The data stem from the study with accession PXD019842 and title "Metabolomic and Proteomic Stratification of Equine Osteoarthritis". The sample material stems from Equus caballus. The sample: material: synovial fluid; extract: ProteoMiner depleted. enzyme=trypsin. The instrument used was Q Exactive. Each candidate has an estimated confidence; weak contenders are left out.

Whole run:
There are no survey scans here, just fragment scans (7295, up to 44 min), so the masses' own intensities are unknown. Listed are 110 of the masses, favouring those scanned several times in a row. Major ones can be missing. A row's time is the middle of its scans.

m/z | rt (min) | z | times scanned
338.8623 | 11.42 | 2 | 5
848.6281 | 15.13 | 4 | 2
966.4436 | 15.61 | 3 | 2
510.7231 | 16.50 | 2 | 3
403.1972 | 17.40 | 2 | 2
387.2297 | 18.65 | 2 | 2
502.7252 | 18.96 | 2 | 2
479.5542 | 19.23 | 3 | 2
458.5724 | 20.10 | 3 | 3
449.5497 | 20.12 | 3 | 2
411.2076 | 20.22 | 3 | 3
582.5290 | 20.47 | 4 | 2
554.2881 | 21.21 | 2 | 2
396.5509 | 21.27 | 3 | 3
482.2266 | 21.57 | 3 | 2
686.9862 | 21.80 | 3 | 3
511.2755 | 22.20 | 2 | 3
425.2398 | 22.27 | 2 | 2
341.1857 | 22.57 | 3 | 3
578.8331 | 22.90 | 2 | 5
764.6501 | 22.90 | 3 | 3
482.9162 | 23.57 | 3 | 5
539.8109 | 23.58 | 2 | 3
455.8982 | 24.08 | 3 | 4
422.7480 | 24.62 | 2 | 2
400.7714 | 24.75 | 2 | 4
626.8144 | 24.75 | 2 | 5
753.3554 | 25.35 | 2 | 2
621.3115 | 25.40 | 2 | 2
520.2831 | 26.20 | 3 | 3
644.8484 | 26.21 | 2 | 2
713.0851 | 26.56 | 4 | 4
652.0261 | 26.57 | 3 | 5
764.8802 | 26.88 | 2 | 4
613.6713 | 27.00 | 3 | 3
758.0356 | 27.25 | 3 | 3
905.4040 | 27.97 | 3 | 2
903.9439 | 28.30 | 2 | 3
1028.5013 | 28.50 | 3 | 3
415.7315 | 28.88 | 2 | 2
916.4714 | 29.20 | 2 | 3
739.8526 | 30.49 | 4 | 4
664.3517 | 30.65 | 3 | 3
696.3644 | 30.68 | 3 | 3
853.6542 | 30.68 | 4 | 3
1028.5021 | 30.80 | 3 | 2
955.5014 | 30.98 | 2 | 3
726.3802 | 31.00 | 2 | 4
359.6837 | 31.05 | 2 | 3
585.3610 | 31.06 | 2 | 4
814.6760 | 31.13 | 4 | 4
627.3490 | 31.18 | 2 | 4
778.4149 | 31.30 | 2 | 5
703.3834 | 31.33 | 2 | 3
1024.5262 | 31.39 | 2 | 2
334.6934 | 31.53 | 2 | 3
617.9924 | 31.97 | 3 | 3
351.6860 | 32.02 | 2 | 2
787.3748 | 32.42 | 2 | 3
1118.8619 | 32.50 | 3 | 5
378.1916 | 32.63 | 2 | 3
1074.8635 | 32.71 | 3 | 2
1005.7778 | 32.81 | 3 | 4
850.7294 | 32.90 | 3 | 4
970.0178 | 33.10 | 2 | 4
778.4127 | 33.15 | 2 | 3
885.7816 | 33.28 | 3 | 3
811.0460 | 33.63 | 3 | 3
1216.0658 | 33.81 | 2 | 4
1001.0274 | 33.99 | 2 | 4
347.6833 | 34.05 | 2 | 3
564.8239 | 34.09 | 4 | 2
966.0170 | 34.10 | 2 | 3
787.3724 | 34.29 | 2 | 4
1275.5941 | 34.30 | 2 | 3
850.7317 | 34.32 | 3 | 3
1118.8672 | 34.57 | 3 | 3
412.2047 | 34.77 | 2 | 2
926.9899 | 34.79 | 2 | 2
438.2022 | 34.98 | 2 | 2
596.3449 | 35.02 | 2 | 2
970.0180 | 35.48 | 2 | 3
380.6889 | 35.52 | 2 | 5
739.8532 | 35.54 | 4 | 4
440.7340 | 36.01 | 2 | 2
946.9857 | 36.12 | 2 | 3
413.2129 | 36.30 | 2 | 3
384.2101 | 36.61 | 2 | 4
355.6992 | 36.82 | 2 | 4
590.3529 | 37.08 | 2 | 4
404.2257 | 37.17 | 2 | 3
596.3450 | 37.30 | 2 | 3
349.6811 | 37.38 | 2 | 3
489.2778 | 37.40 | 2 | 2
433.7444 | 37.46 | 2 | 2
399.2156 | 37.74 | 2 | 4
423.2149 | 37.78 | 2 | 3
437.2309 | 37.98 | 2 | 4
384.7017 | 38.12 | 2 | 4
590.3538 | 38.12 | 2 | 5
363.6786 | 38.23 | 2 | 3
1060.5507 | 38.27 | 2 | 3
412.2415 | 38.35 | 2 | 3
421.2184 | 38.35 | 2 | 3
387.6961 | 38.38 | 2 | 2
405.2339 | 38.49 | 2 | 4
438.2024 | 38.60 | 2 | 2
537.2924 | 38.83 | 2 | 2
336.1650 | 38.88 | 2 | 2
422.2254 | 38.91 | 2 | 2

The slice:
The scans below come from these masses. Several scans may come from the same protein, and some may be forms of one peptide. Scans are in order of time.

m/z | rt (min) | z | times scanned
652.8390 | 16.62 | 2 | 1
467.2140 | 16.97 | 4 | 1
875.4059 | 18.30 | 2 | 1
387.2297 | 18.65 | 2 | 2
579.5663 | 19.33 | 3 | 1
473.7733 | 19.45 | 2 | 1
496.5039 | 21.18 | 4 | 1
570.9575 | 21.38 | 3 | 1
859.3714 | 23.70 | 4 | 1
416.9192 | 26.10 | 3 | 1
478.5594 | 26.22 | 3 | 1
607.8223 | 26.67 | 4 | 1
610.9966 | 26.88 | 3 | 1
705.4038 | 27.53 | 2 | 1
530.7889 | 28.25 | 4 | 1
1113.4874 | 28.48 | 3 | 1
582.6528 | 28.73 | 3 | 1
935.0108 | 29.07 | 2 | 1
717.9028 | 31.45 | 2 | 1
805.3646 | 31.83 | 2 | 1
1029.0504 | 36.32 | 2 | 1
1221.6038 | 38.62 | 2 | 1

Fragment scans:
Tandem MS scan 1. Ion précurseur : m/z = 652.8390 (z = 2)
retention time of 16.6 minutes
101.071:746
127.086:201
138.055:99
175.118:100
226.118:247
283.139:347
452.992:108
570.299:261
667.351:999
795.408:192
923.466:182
Leading candidate: GPQVQQPPPSNR
How sure: 99%
Fragment assignments:
y1	175.118
y5	570.299
y6	667.351
y7	795.408
y8	923.466
b3	283.139
a2	127.086
internal PQ	226.118
imm Q	101.071

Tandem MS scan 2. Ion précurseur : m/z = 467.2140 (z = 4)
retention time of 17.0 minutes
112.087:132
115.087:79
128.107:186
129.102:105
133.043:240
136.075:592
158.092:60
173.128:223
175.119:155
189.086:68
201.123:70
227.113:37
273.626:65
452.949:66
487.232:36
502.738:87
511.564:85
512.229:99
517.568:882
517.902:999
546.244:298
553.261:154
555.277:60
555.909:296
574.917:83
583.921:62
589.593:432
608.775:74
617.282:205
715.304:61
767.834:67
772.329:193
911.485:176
Leading candidate: VTDC[Carbamidomethyl]RETGSSRAPNC[Carbamidomethyl]R
How sure: 99%
Fragment assignments:
y1	175.119
y4	546.244
y4 2+	273.626
y5	617.282
y9 2+	502.738
y10 2+	553.261
y13 3+	517.568
y14 3+	555.909
y15 3+	589.593
b2	201.123
y1-NH3	158.092
y11-H2O 2+	608.775
a2	173.128
imm R-NH3	112.087
imm C(cam)	133.043
y13 3+ M+1	517.902

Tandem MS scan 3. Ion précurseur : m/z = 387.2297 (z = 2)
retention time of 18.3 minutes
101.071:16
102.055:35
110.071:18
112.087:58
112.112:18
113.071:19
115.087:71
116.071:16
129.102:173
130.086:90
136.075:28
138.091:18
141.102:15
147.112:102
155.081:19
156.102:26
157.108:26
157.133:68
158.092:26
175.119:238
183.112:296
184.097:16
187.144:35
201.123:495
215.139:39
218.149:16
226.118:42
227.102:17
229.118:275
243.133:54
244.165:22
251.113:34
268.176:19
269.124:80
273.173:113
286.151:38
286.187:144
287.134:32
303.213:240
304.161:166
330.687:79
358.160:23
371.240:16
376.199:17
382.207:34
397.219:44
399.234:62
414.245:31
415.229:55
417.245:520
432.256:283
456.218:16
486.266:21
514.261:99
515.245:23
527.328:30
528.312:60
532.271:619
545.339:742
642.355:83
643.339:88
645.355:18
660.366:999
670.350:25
Leading candidate: LDISVAR
How sure: 99%
Fragment assignments:
y1	175.119
y4	432.256
y5	545.339
y5 2+	273.173
y6	660.366
y6 2+	330.687
b2	229.118
y1-H2O	157.108
y1-NH3	158.092
y4-H2O	414.245
y4-NH3	415.229
y5-H2O	527.328
y6-H2O	642.355
y6-NH3	643.339
a2	201.123
imm R-NH3	112.087

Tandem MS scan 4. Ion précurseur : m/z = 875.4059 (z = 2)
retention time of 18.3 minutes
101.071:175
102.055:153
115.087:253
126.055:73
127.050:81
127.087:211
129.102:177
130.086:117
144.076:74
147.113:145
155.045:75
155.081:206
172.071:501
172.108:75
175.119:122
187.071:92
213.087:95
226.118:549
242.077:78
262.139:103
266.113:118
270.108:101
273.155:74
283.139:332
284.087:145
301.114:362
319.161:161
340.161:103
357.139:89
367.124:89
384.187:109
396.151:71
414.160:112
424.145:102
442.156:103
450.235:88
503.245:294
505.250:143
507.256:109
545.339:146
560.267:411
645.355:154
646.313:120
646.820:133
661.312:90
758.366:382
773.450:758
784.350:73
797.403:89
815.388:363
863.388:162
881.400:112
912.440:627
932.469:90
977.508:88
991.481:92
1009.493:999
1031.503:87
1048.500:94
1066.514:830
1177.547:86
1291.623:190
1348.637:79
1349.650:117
Leading candidate: NGETGPQGPPGPTGPSGDK
How sure: 99%
Fragment assignments:
y1	147.113
y2	262.139
y3	319.161
y5	503.245
y6	560.267
y7	661.312
y8	758.366
y9	815.388
y10	912.440
y11	1009.493
y11 2+	505.250
y12	1066.514
y14	1291.623
y14 2+	646.313
y15	1348.637
b2	172.071
b3	301.114
y1-H2O	129.102
y1-NH3	130.086
y11-H2O	991.481
y12-H2O	1048.500
y13-NH3	1177.547
b2-NH3	155.045
b3-NH3	284.087
b5-NH3	442.156
a2	144.076
internal GP-CO	127.087
internal GP	155.081
internal GE	187.071
internal PQ	226.118
internal GPQ	283.139
internal GPQG	340.161
internal PSGD	357.139
internal TGPQ	384.187
internal PPGPT	450.235
internal PPGPTG	507.256
imm Q	101.071
imm E	102.055
y14 2+ M+1	646.820
y15 M+1	1349.650

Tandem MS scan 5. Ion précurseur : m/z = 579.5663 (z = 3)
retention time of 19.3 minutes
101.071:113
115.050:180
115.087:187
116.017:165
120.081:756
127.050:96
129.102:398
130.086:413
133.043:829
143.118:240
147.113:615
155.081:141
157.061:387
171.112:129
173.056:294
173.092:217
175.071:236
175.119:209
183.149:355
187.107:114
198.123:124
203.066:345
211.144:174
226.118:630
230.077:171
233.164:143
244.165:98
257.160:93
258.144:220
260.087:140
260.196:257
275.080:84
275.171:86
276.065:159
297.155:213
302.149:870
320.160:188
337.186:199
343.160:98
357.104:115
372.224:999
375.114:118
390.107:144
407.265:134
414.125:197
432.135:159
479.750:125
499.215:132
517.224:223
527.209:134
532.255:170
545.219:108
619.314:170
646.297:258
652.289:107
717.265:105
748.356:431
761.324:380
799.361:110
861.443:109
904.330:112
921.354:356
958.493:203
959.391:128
Leading candidate: SDGDGIGDVC[Carbamidomethyl]DNC[Carbamidomethyl]PQK
How sure: 99%
Fragment assignments:
y1	147.113
y2	275.171
y3	372.224
y4	532.255
y5	646.297
y6	761.324
y7	921.354
b2	203.066
b3	260.087
b4	375.114
b5	432.135
b6	545.219
b8	717.265
y1-H2O	129.102
y1-NH3	130.086
y2-H2O	257.160
y2-NH3	258.144
y7-NH3	904.330
b4-H2O	357.104
b5-H2O	414.125
b6-H2O	527.209
a2	175.071
a6	517.224
internal GDG	230.077
internal GDGI	343.160
internal C[Carbamidomethyl]DN	390.107
imm Q	101.071
imm C(cam)	133.043

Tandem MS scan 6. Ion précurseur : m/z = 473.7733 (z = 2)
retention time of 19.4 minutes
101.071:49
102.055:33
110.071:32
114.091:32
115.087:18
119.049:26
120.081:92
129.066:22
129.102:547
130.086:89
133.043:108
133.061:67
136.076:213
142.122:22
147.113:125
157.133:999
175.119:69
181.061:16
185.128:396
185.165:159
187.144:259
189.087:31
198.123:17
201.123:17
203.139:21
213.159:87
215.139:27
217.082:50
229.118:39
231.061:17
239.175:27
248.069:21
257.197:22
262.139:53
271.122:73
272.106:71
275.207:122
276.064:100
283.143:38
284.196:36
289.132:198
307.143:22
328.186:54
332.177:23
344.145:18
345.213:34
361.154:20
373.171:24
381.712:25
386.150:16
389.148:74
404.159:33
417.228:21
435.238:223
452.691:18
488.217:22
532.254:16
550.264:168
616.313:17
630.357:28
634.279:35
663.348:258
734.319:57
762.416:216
Leading candidate: AIVLDC[Carbamidomethyl]KK
How sure: 99%
Fragment assignments:
y1	147.113
y2	275.207
y3	435.238
y4	550.264
y5	663.348
y5 2+	332.177
y6	762.416
y6 2+	381.712
b2	185.128
b3	284.196
y1-H2O	129.102
y1-NH3	130.086
y2-H2O	257.197
y3-H2O	417.228
y4-H2O	532.254
a2	157.133
internal IV-CO	185.165
internal LD-CO	201.123
internal IV	213.159
internal LD	229.118
internal DC[Carbamidomethyl]-CO	248.069
internal DC[Carbamidomethyl]	276.064
internal C[Carbamidomethyl]K	289.132
internal VLD	328.186
internal LDC[Carbamidomethyl]	389.148
internal DC[Carbamidomethyl]K	404.159
internal VLDC[Carbamidomethyl]	488.217
imm C(cam)	133.043

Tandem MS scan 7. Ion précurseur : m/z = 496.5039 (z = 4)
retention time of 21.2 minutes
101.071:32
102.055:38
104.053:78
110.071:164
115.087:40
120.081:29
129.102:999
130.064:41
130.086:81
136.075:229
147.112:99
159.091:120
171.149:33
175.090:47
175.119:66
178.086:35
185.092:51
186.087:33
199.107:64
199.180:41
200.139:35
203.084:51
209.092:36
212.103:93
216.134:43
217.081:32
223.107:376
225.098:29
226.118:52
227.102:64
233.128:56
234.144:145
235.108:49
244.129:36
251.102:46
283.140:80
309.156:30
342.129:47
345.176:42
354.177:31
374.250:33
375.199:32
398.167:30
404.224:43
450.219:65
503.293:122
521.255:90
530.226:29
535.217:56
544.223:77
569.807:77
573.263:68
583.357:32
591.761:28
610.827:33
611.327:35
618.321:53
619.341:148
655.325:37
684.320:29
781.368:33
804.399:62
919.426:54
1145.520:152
Leading candidate: IKDPNAAKPEDWDERAK
How sure: 90%
Fragment assignments:
y1	147.112
y3	374.250
y4	503.293
y5	618.321
y6	804.399
y7	919.426
y9	1145.520
y9 2+	573.263
y1-H2O	129.102
y1-NH3	130.086
y2-H2O	200.139
imm E	102.055
imm W	159.091

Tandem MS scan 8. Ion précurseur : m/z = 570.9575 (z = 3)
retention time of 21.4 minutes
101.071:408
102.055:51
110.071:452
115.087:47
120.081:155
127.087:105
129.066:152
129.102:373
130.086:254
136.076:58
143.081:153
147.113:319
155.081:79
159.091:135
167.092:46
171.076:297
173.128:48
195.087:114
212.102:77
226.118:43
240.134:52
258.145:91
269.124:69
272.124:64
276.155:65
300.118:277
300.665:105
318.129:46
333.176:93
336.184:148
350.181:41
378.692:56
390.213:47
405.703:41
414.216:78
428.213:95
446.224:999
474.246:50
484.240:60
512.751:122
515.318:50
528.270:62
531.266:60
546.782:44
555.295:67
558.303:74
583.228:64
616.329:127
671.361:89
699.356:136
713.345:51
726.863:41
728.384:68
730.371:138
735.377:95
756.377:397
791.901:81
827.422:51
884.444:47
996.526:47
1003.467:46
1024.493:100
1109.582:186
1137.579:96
Leading candidate: GAP[Oxidation]GFRGPAGPNGLP[Oxidation]GEK
How sure: 75%
Competing matches: something else, probability 25%
Fragment assignments:
y1	147.113
y2	276.155
y3	333.176
y3 2+	167.092
y4	446.224
y6	616.329
y7	730.371
y15 2+	735.377
y16 2+	791.901
y16 3+	528.270
b2	129.066
b8	756.377
b8 2+	378.692
b9	827.422
b10	884.444
y1-H2O	129.102
y1-NH3	130.086
y2-H2O	258.145
y4-H2O	428.213
y7-NH3	713.345
y15-NH3 2+	726.863
a2	101.071
a8	728.384
internal GP-CO	127.087
internal P[Oxidation]G-CO	143.081
internal GP	155.081
internal P[Oxidation]G	171.076
internal PN	212.102
internal GPA	226.118
internal GPN	269.124
internal P[Oxidation]GE	300.118
internal P[Oxidation]GFR	474.246
internal P[Oxidation]GFRG	531.266
imm E	102.055
imm F	120.081

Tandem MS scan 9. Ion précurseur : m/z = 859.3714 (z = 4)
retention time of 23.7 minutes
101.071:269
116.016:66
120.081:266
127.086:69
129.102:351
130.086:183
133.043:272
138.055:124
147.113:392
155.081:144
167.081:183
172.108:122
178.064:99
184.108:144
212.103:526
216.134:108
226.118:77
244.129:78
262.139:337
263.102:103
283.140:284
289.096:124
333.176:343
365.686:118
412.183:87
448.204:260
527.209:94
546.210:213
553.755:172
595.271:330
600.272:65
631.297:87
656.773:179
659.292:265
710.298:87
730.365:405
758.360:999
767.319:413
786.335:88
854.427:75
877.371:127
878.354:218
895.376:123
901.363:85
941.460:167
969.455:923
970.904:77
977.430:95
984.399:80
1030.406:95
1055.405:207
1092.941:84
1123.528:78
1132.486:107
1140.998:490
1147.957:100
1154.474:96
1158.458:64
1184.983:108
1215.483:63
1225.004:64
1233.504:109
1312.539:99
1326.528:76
Leading candidate: DNC[Carbamidomethyl]RLVPNPGQEDADRDGVGDVC[Carbamidomethyl]QGDFDADK
How sure: 99%
Fragment assignments:
y1	147.113
y2	262.139
y3	333.176
y4	448.204
y5	595.271
y6	710.298
y7	767.319
y8	895.376
y9	1055.405
y10	1154.474
y12	1326.528
y16 2+	877.371
y22 2+	1184.983
y23 2+	1233.504
b4	546.210
b5	659.292
b6	758.360
b8	969.455
b10	1123.528
b21 2+	1140.998
y1-H2O	129.102
y1-NH3	130.086
y2-H2O	244.129
y8-NH3	878.354
y21-NH3 2+	1147.957
y23-NH3 2+	1225.004
b10-NH3 2+	553.755
b21-NH3 2+	1132.486
a5	631.297
a6	730.365
a8	941.460
internal PG-CO	127.086
internal PG	155.081
internal PN-CO	184.108
internal PN	212.103
internal DF	263.102
internal PGQ	283.140
internal C[Carbamidomethyl]Q	289.096
internal PGQE	412.183
internal PGQED	527.209
imm Q	101.071
imm F	120.081
imm C(cam)	133.043

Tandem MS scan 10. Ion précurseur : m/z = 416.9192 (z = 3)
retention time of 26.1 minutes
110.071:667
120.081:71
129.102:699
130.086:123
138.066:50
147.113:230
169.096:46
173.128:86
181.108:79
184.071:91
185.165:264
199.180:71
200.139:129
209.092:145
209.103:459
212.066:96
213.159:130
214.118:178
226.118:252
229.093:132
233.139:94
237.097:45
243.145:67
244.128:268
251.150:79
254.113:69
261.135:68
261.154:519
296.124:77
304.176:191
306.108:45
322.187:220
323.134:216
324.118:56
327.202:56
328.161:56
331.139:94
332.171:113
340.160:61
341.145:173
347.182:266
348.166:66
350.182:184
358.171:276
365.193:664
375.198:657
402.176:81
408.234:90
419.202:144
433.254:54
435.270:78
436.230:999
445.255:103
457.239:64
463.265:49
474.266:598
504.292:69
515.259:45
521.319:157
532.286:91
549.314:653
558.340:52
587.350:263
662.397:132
Leading candidate: NLHALILVNNK
How sure: 99%
Fragment assignments:
y1	147.113
y2	261.154
y3	375.198
y4	474.266
y5	587.350
b3	365.193
b4	436.230
b5	549.314
b6	662.397
y1-H2O	129.102
y1-NH3	130.086
y2-H2O	243.145
y2-NH3	244.128
y3-NH3	358.171
y4-NH3	457.239
b3-H2O	347.182
b3-NH3	348.166
b4-NH3	419.202
b5-NH3	532.286
a2	200.139
a4	408.234
a5	521.319
internal HA-CO	181.108
internal LV-CO	185.165
internal HA	209.103
internal LV	213.159
internal VN	214.118
internal NN	229.093
internal LH	251.150
internal LHA	322.187
internal LVN	327.202
internal VNN	328.161
internal LHAL	435.270
imm H	110.071

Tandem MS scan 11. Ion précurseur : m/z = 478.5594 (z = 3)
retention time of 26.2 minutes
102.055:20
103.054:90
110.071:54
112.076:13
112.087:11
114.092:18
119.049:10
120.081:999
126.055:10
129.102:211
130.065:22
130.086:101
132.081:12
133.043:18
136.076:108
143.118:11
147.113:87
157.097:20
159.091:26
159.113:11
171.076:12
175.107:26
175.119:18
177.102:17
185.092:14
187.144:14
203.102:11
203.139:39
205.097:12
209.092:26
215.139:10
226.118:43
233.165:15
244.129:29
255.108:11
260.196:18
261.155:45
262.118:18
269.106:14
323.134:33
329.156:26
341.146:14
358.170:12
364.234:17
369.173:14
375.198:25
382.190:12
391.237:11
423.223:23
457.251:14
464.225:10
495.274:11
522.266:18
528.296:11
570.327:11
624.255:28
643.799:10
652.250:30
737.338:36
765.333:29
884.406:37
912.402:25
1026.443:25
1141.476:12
Leading candidate: FGDRYC[Carbamidomethyl]LFNNK
How sure: 99%
Fragment assignments:
y1	147.113
y2	261.155
y3	375.198
y4	522.266
y10 2+	643.799
b2	205.097
b7	912.402
y1-H2O	129.102
y1-NH3	130.086
y2-NH3	244.129
y3-NH3	358.170
a2	177.102
a7	884.406
internal FN	262.118
internal GDR	329.156
imm R-NH3	112.087
imm F	120.081
imm C(cam)	133.043
imm Y	136.076

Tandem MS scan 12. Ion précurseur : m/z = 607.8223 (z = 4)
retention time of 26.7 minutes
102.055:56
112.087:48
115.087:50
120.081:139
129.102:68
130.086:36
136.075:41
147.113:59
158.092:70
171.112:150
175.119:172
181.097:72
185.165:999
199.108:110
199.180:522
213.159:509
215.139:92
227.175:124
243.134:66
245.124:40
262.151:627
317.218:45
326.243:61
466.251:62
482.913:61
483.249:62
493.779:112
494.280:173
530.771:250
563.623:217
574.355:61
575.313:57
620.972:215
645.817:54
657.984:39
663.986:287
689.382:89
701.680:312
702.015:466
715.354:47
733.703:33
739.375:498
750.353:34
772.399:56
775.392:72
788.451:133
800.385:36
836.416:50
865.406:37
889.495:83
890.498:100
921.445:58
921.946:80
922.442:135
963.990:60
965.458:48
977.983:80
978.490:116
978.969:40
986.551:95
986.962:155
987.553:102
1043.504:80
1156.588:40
Leading candidate: LVIIEGDLERTEERAELAESR
How sure: 99%
Fragment assignments:
y1	175.119
y2	262.151
y5	575.313
y7	775.392
y8 2+	466.251
y9 2+	530.771
y11 2+	645.817
y12 3+	482.913
y14 3+	563.623
y16 3+	620.972
y17 3+	663.986
y18 3+	701.680
y19 3+	739.375
y20 3+	772.399
b2	213.159
b3	326.243
y1-NH3	158.092
y2-NH3	245.124
y9-NH3	1043.504
y12-NH3 2+	715.354
y14-NH3 2+	836.416
y16-H2O 2+	921.946
y16-NH3 2+	922.442
y17-NH3 2+	986.962
a2	185.165
internal II-CO	199.180
internal IE-CO	215.139
internal II	227.175
internal IE	243.134
imm E	102.055
imm R-NH3	112.087
y12 3+ M+1	483.249
y18 3+ M+1	702.015

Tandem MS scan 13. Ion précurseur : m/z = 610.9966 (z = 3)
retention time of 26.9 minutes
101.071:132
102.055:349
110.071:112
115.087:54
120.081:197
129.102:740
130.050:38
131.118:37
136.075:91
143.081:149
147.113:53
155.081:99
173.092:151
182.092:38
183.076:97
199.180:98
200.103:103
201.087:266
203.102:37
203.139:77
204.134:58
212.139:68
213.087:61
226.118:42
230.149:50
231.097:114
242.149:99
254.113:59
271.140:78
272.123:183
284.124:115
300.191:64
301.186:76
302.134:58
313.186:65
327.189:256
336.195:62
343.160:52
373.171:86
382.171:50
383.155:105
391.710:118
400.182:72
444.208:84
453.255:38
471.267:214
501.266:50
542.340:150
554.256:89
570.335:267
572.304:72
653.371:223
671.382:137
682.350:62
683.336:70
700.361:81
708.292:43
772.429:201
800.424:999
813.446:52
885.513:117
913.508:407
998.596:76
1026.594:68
Leading candidate: no reliable match

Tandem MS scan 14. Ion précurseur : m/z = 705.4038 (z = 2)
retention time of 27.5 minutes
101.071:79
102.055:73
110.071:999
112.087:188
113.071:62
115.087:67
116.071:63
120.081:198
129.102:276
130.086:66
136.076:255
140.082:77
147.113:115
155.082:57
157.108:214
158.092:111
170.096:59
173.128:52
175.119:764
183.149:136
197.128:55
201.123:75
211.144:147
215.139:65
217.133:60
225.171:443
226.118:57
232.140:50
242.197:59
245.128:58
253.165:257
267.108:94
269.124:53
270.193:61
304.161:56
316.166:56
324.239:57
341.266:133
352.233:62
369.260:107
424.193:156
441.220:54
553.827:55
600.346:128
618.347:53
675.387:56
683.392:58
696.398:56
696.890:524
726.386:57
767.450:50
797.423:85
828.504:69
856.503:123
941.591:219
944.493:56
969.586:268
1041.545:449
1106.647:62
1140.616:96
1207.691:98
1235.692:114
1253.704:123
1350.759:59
Leading candidate: RLVPFATALHER
How sure: 99%
Fragment assignments:
y1	175.119
y2	304.161
y3	441.220
y6	726.386
y7	797.423
y8	944.493
y9	1041.545
y10	1140.616
y11	1253.704
b2	270.193
b3	369.260
b8	856.503
b9	969.586
b10	1106.647
b10 2+	553.827
b11	1235.692
b11 2+	618.347
y1-H2O	157.108
y1-NH3	158.092
y3-NH3	424.193
b2-NH3	253.165
b3-NH3	352.233
b7-H2O	767.450
a2	242.197
a3	341.266
a8	828.504
a9	941.591
a11	1207.691
prec-H2O 2+	696.398
prec-NH3 2+	696.890
internal VP	197.128
internal PF-CO	217.133
internal PF	245.128
internal HE	267.108
internal PFA	316.166
imm E	102.055
imm H	110.071
imm R-NH3	112.087
imm F	120.081

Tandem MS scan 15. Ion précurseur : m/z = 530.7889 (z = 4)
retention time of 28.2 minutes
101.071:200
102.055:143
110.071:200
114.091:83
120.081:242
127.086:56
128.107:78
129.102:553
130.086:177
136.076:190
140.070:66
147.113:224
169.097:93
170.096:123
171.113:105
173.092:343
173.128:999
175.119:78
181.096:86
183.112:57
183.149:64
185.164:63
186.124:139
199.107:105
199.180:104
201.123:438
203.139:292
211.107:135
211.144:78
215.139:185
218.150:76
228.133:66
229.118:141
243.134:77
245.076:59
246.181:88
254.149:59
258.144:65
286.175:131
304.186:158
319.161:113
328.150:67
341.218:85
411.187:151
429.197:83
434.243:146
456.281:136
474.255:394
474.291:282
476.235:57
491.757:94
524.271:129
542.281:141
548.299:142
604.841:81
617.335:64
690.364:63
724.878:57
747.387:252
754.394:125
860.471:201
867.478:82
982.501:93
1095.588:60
Leading candidate: LPTETLQELLDLHRANEK
How sure: 99%
Fragment assignments:
y1	147.113
y5	617.335
y6	754.394
y7	867.478
y7 2+	434.243
y8	982.501
y8 2+	491.757
y9	1095.588
y9 2+	548.299
y10 2+	604.841
b2	211.144
b5	542.281
y1-H2O	129.102
y1-NH3	130.086
y2-H2O	258.144
y12-NH3 2+	724.878
b5-H2O	524.271
a2	183.149
internal PTE	328.150
internal PTET	429.197
imm Q	101.071
imm E	102.055
imm H	110.071

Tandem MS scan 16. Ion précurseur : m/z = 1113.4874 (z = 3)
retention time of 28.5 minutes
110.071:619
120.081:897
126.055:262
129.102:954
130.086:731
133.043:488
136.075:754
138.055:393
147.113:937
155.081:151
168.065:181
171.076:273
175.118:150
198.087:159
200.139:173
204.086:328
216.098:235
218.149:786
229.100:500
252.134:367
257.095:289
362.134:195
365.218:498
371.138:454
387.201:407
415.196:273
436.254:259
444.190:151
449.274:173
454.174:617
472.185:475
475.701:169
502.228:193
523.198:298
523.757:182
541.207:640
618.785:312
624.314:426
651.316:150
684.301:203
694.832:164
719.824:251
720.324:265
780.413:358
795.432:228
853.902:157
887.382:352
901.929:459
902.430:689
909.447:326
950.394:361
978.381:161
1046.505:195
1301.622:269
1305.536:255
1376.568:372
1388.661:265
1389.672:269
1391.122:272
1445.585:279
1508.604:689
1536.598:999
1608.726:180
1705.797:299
Leading candidate: C[Pyro-carbamidomethyl]INTSPGFRC[Carbamidomethyl]EAC[Carbamidomethyl]PPGYSGPTHEGVGMAFAK
How sure: 75%
Competing matches: something else, probability 25%
Fragment assignments:
y1	147.113
y2	218.149
y3	365.218
y4	436.254
y6	624.314
y8	780.413
y9	909.447
y10	1046.505
y10 2+	523.757
y13	1301.622
y13 2+	651.316
y14	1388.661
y14 2+	694.832
y17	1705.797
y18 2+	901.929
b2	257.095
b3	371.138
b4	472.185
b11	1305.536
b12	1376.568
b13	1536.598
y1-H2O	129.102
y1-NH3	130.086
y2-H2O	200.139
b4-H2O	454.174
b5-H2O	541.207
a2	229.100
a4	444.190
a13	1508.604
internal PG	155.081
internal NT-H2O	198.087
internal NT	216.098
internal PPG	252.134
internal PPGY	415.196
internal PPGYS	502.228
imm H	110.071
imm F	120.081
imm C(cam)	133.043
imm Y	136.075
y18 2+ M+1	902.430
y14 M+1	1389.672

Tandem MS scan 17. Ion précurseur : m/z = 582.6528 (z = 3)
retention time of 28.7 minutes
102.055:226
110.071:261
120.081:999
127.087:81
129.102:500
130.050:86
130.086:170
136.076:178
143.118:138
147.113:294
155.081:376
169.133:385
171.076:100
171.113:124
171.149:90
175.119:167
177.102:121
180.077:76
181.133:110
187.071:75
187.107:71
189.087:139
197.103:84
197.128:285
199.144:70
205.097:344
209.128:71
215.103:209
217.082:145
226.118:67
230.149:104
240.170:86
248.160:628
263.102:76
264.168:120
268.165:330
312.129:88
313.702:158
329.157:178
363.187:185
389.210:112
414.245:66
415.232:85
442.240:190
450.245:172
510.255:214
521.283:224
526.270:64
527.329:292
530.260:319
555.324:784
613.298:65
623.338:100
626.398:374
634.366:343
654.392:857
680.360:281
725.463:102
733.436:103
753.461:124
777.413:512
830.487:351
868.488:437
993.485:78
Leading candidate: GRDLLVVDTPGLFDTK
How sure: 99%
Fragment assignments:
y1	147.113
y2	248.160
y3	363.187
y4	510.255
y5	623.338
y6	680.360
y7	777.413
y7 2+	389.210
y9	993.485
b3	329.157
b4	442.240
b5	555.324
b6	654.392
b7	753.461
b8	868.488
y1-H2O	129.102
y1-NH3	130.086
y2-H2O	230.149
b2-NH3	197.103
b3-NH3	312.129
a4	414.245
a5	527.329
a6	626.398
a7	725.463
internal PG-CO	127.087
internal GL-CO	143.118
internal PG	155.081
internal GL	171.113
internal VV-CO	171.149
internal VD-CO	187.107
internal DT-CO	189.087
internal VV	199.144
internal VD	215.103
internal DT	217.082
internal FD	263.102
internal PGL	268.165
internal PGLF	415.232
internal PGLFD	530.260
imm F	120.081

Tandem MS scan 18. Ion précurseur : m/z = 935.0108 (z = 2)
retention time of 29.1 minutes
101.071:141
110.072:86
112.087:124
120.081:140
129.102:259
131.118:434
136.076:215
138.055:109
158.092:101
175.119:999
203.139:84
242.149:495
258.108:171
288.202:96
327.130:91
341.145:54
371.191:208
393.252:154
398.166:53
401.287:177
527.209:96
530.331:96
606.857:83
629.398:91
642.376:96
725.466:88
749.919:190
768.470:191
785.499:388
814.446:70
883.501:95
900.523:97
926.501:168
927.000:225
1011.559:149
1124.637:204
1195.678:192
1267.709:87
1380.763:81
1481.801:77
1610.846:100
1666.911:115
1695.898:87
Leading candidate: LQETNAALQDVRELLR
How sure: 99%
Fragment assignments:
y1	175.119
y2	288.202
y3	401.287
y4	530.331
y6	785.499
y7	900.523
y10 2+	606.857
y11 2+	642.376
y13 2+	749.919
y14 2+	814.446
b2	242.149
b3	371.191
y1-NH3	158.092
y6-NH3	768.470
y7-NH3	883.501
y8-NH3	1011.559
y9-NH3	1124.637
y10-NH3	1195.678
y12-NH3	1380.763
y13-NH3	1481.801
y14-NH3	1610.846
prec-NH3 2+	926.501
internal QE	258.108
imm Q	101.071
imm R-NH3	112.087
prec-NH3 2+ M+1	927.000

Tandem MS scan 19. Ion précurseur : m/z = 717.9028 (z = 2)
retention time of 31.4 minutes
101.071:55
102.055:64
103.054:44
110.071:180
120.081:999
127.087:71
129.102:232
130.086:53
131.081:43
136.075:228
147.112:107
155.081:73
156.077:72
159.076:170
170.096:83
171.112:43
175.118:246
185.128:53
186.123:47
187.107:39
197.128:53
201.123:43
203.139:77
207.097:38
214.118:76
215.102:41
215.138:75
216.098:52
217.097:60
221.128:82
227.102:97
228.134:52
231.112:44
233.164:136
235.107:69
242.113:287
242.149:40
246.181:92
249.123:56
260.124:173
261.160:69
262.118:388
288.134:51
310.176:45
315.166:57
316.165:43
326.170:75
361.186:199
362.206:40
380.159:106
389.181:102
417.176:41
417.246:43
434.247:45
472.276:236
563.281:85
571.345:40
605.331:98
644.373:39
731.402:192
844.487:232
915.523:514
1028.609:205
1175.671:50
Leading candidate: TGTFIALSNILER
How sure: 99%
Fragment assignments:
y1	175.118
y3	417.246
y5	644.373
y6	731.402
y7	844.487
y8	915.523
y9	1028.609
y10	1175.671
b2	159.076
b3	260.124
b3-H2O	242.113
b4-H2O	389.181
a2	131.081
internal IA	185.128
internal LS	201.123
internal TF-CO	221.128
internal NI	228.134
internal TF-H2O	231.112
internal FI-CO	233.164
internal TF	249.123
internal FI	261.160
internal LSN	315.166
internal TFI	362.206
imm E	102.055
imm F	120.081

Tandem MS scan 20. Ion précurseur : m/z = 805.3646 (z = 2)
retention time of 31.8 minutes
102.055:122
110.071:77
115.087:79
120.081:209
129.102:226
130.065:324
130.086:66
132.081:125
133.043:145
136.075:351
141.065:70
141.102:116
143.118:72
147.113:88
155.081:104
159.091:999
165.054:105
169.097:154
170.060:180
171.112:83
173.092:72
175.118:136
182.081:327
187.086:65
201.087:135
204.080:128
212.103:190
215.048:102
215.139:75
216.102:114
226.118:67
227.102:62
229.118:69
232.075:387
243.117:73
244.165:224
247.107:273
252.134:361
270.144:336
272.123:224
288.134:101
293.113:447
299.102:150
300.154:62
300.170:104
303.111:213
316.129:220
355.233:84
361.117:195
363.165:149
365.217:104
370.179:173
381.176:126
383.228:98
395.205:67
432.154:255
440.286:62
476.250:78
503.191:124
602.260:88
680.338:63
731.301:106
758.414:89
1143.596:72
Leading candidate: AC[Carbamidomethyl]AEAVEPATLWEY
How sure: 99%
Fragment assignments:
y1	182.081
b2	232.075
b3	303.111
b4	432.154
b5	503.191
b6	602.260
b7	731.301
y2-H2O	293.113
a2	204.080
internal PAT-H2O	252.134
internal PAT	270.144
internal AEA	272.123
internal EAV	300.154
internal C[Carbamidomethyl]AE	361.117
internal PATL	383.228
imm E	102.055
imm C(cam)	133.043
imm Y	136.075
imm W	159.091

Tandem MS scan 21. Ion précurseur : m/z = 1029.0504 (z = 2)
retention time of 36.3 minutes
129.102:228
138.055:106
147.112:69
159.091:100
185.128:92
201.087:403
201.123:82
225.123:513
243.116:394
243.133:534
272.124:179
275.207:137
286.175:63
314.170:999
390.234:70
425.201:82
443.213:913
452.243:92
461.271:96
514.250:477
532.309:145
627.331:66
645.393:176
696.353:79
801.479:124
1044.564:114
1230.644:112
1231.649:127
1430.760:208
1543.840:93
Leading candidate: [Acetyl]-SLAEAISLWNEGVLAADKK
How sure: 99%
Fragment assignments:
y1	147.112
y2	275.207
y3	390.234
y4	461.271
y5	532.309
y6	645.393
y8	801.479
y10	1044.564
y11	1230.644
y13	1430.760
y14	1543.840
b2	243.133
b3	314.170
b4	443.213
b5	514.250
b6	627.331
y1-H2O	129.102
b2-H2O	225.123
b4-H2O	425.201
b7-H2O	696.353
a3	286.175
internal LA	185.128
internal AE	201.087
internal IS	201.123
internal AEA	272.124
imm W	159.091
y11 M+1	1231.649

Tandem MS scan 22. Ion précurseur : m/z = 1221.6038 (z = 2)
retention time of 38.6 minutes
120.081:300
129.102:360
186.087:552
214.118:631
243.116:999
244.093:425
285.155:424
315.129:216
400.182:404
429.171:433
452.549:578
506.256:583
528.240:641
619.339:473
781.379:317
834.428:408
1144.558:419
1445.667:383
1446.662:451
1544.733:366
Leading candidate: VNADQVATVVWDYFSQLSNSAK
How sure: 90%
Fragment assignments:
y5	506.256
y6	619.339
y8	834.428
y10	1144.558
y12	1445.667
y13	1544.733
b2	214.118
b3	285.155
b4	400.182
b5	528.240
y1-H2O	129.102
b8-H2O	781.379
internal NA	186.087
internal DQ	244.093
internal ADQ	315.129
internal NADQ	429.171
imm F	120.081
y12 M+1	1446.662

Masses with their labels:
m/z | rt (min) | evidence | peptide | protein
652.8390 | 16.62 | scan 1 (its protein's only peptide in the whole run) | GPQVQQPPPSNR | SEC23A (rests on one peptide)
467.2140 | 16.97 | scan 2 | VTDC[Carbamidomethyl]RETGSSRAPNC[Carbamidomethyl]R | RNASE4
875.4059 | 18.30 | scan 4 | NGETGPQGPPGPTGPSGDK | COL3A1
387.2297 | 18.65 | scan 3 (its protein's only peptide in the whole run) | LDISVAR | COLEC10 (rests on one peptide)
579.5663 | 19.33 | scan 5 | SDGDGIGDVC[Carbamidomethyl]DNC[Carbamidomethyl]PQK | COMP
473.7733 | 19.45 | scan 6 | AIVLDC[Carbamidomethyl]KK | C4BPA
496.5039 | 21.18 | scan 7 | IKDPNAAKPEDWDERAK | Calreticulin (A0A9L0RBQ7)
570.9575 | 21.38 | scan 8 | GAP[Oxidation]GFRGPAGPNGLP[Oxidation]GEK (uncertain) | COL3A1, if the peptide is right
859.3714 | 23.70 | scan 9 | DNC[Carbamidomethyl]RLVPNPGQEDADRDGVGDVC[Carbamidomethyl]QGDFDADK | COMP
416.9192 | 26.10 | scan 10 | NLHALILVNNK | DCN
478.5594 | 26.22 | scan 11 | FGDRYC[Carbamidomethyl]LFNNK | AIG1-type G domain-containing protein (A0A3Q2L588)
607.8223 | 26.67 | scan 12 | LVIIEGDLERTEERAELAESR | TPM3
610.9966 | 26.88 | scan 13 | unlabelled | -
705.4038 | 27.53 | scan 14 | RLVPFATALHER | APOA4
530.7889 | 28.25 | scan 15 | LPTETLQELLDLHRANEK | GBP1
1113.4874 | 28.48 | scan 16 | C[Pyro-carbamidomethyl]INTSPGFRC[Carbamidomethyl]EAC[Carbamidomethyl]PPGYSGPTHEGVGMAFAK (uncertain) | COMP, if the peptide is right
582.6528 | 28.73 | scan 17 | GRDLLVVDTPGLFDTK | AIG1-type G domain-containing protein (A0A3Q2GW83)
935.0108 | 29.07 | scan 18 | LQETNAALQDVRELLR | COMP
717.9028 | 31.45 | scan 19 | TGTFIALSNILER | PTPRE
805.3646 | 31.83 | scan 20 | AC[Carbamidomethyl]AEAVEPATLWEY | FSCN1
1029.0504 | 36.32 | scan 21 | [Acetyl]-SLAEAISLWNEGVLAADKK | NCF2
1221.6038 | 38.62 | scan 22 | VNADQVATVVWDYFSQLSNSAK | APOA4

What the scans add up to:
- Scans 5, 9 and 18: 3 peptides of Cartilage oligomeric matrix protein (COMP, F6U3D3). These scans cover residues 43-58, 402-417 and 486-516 of its 761 residues. Scan 16 may belong here too.
- Scans 14 and 22: 2 peptides of Apolipoprotein A-IV (APOA4, A0A5F5PEE6). These scans cover residues 22-43 and 79-90 of its 381 residues.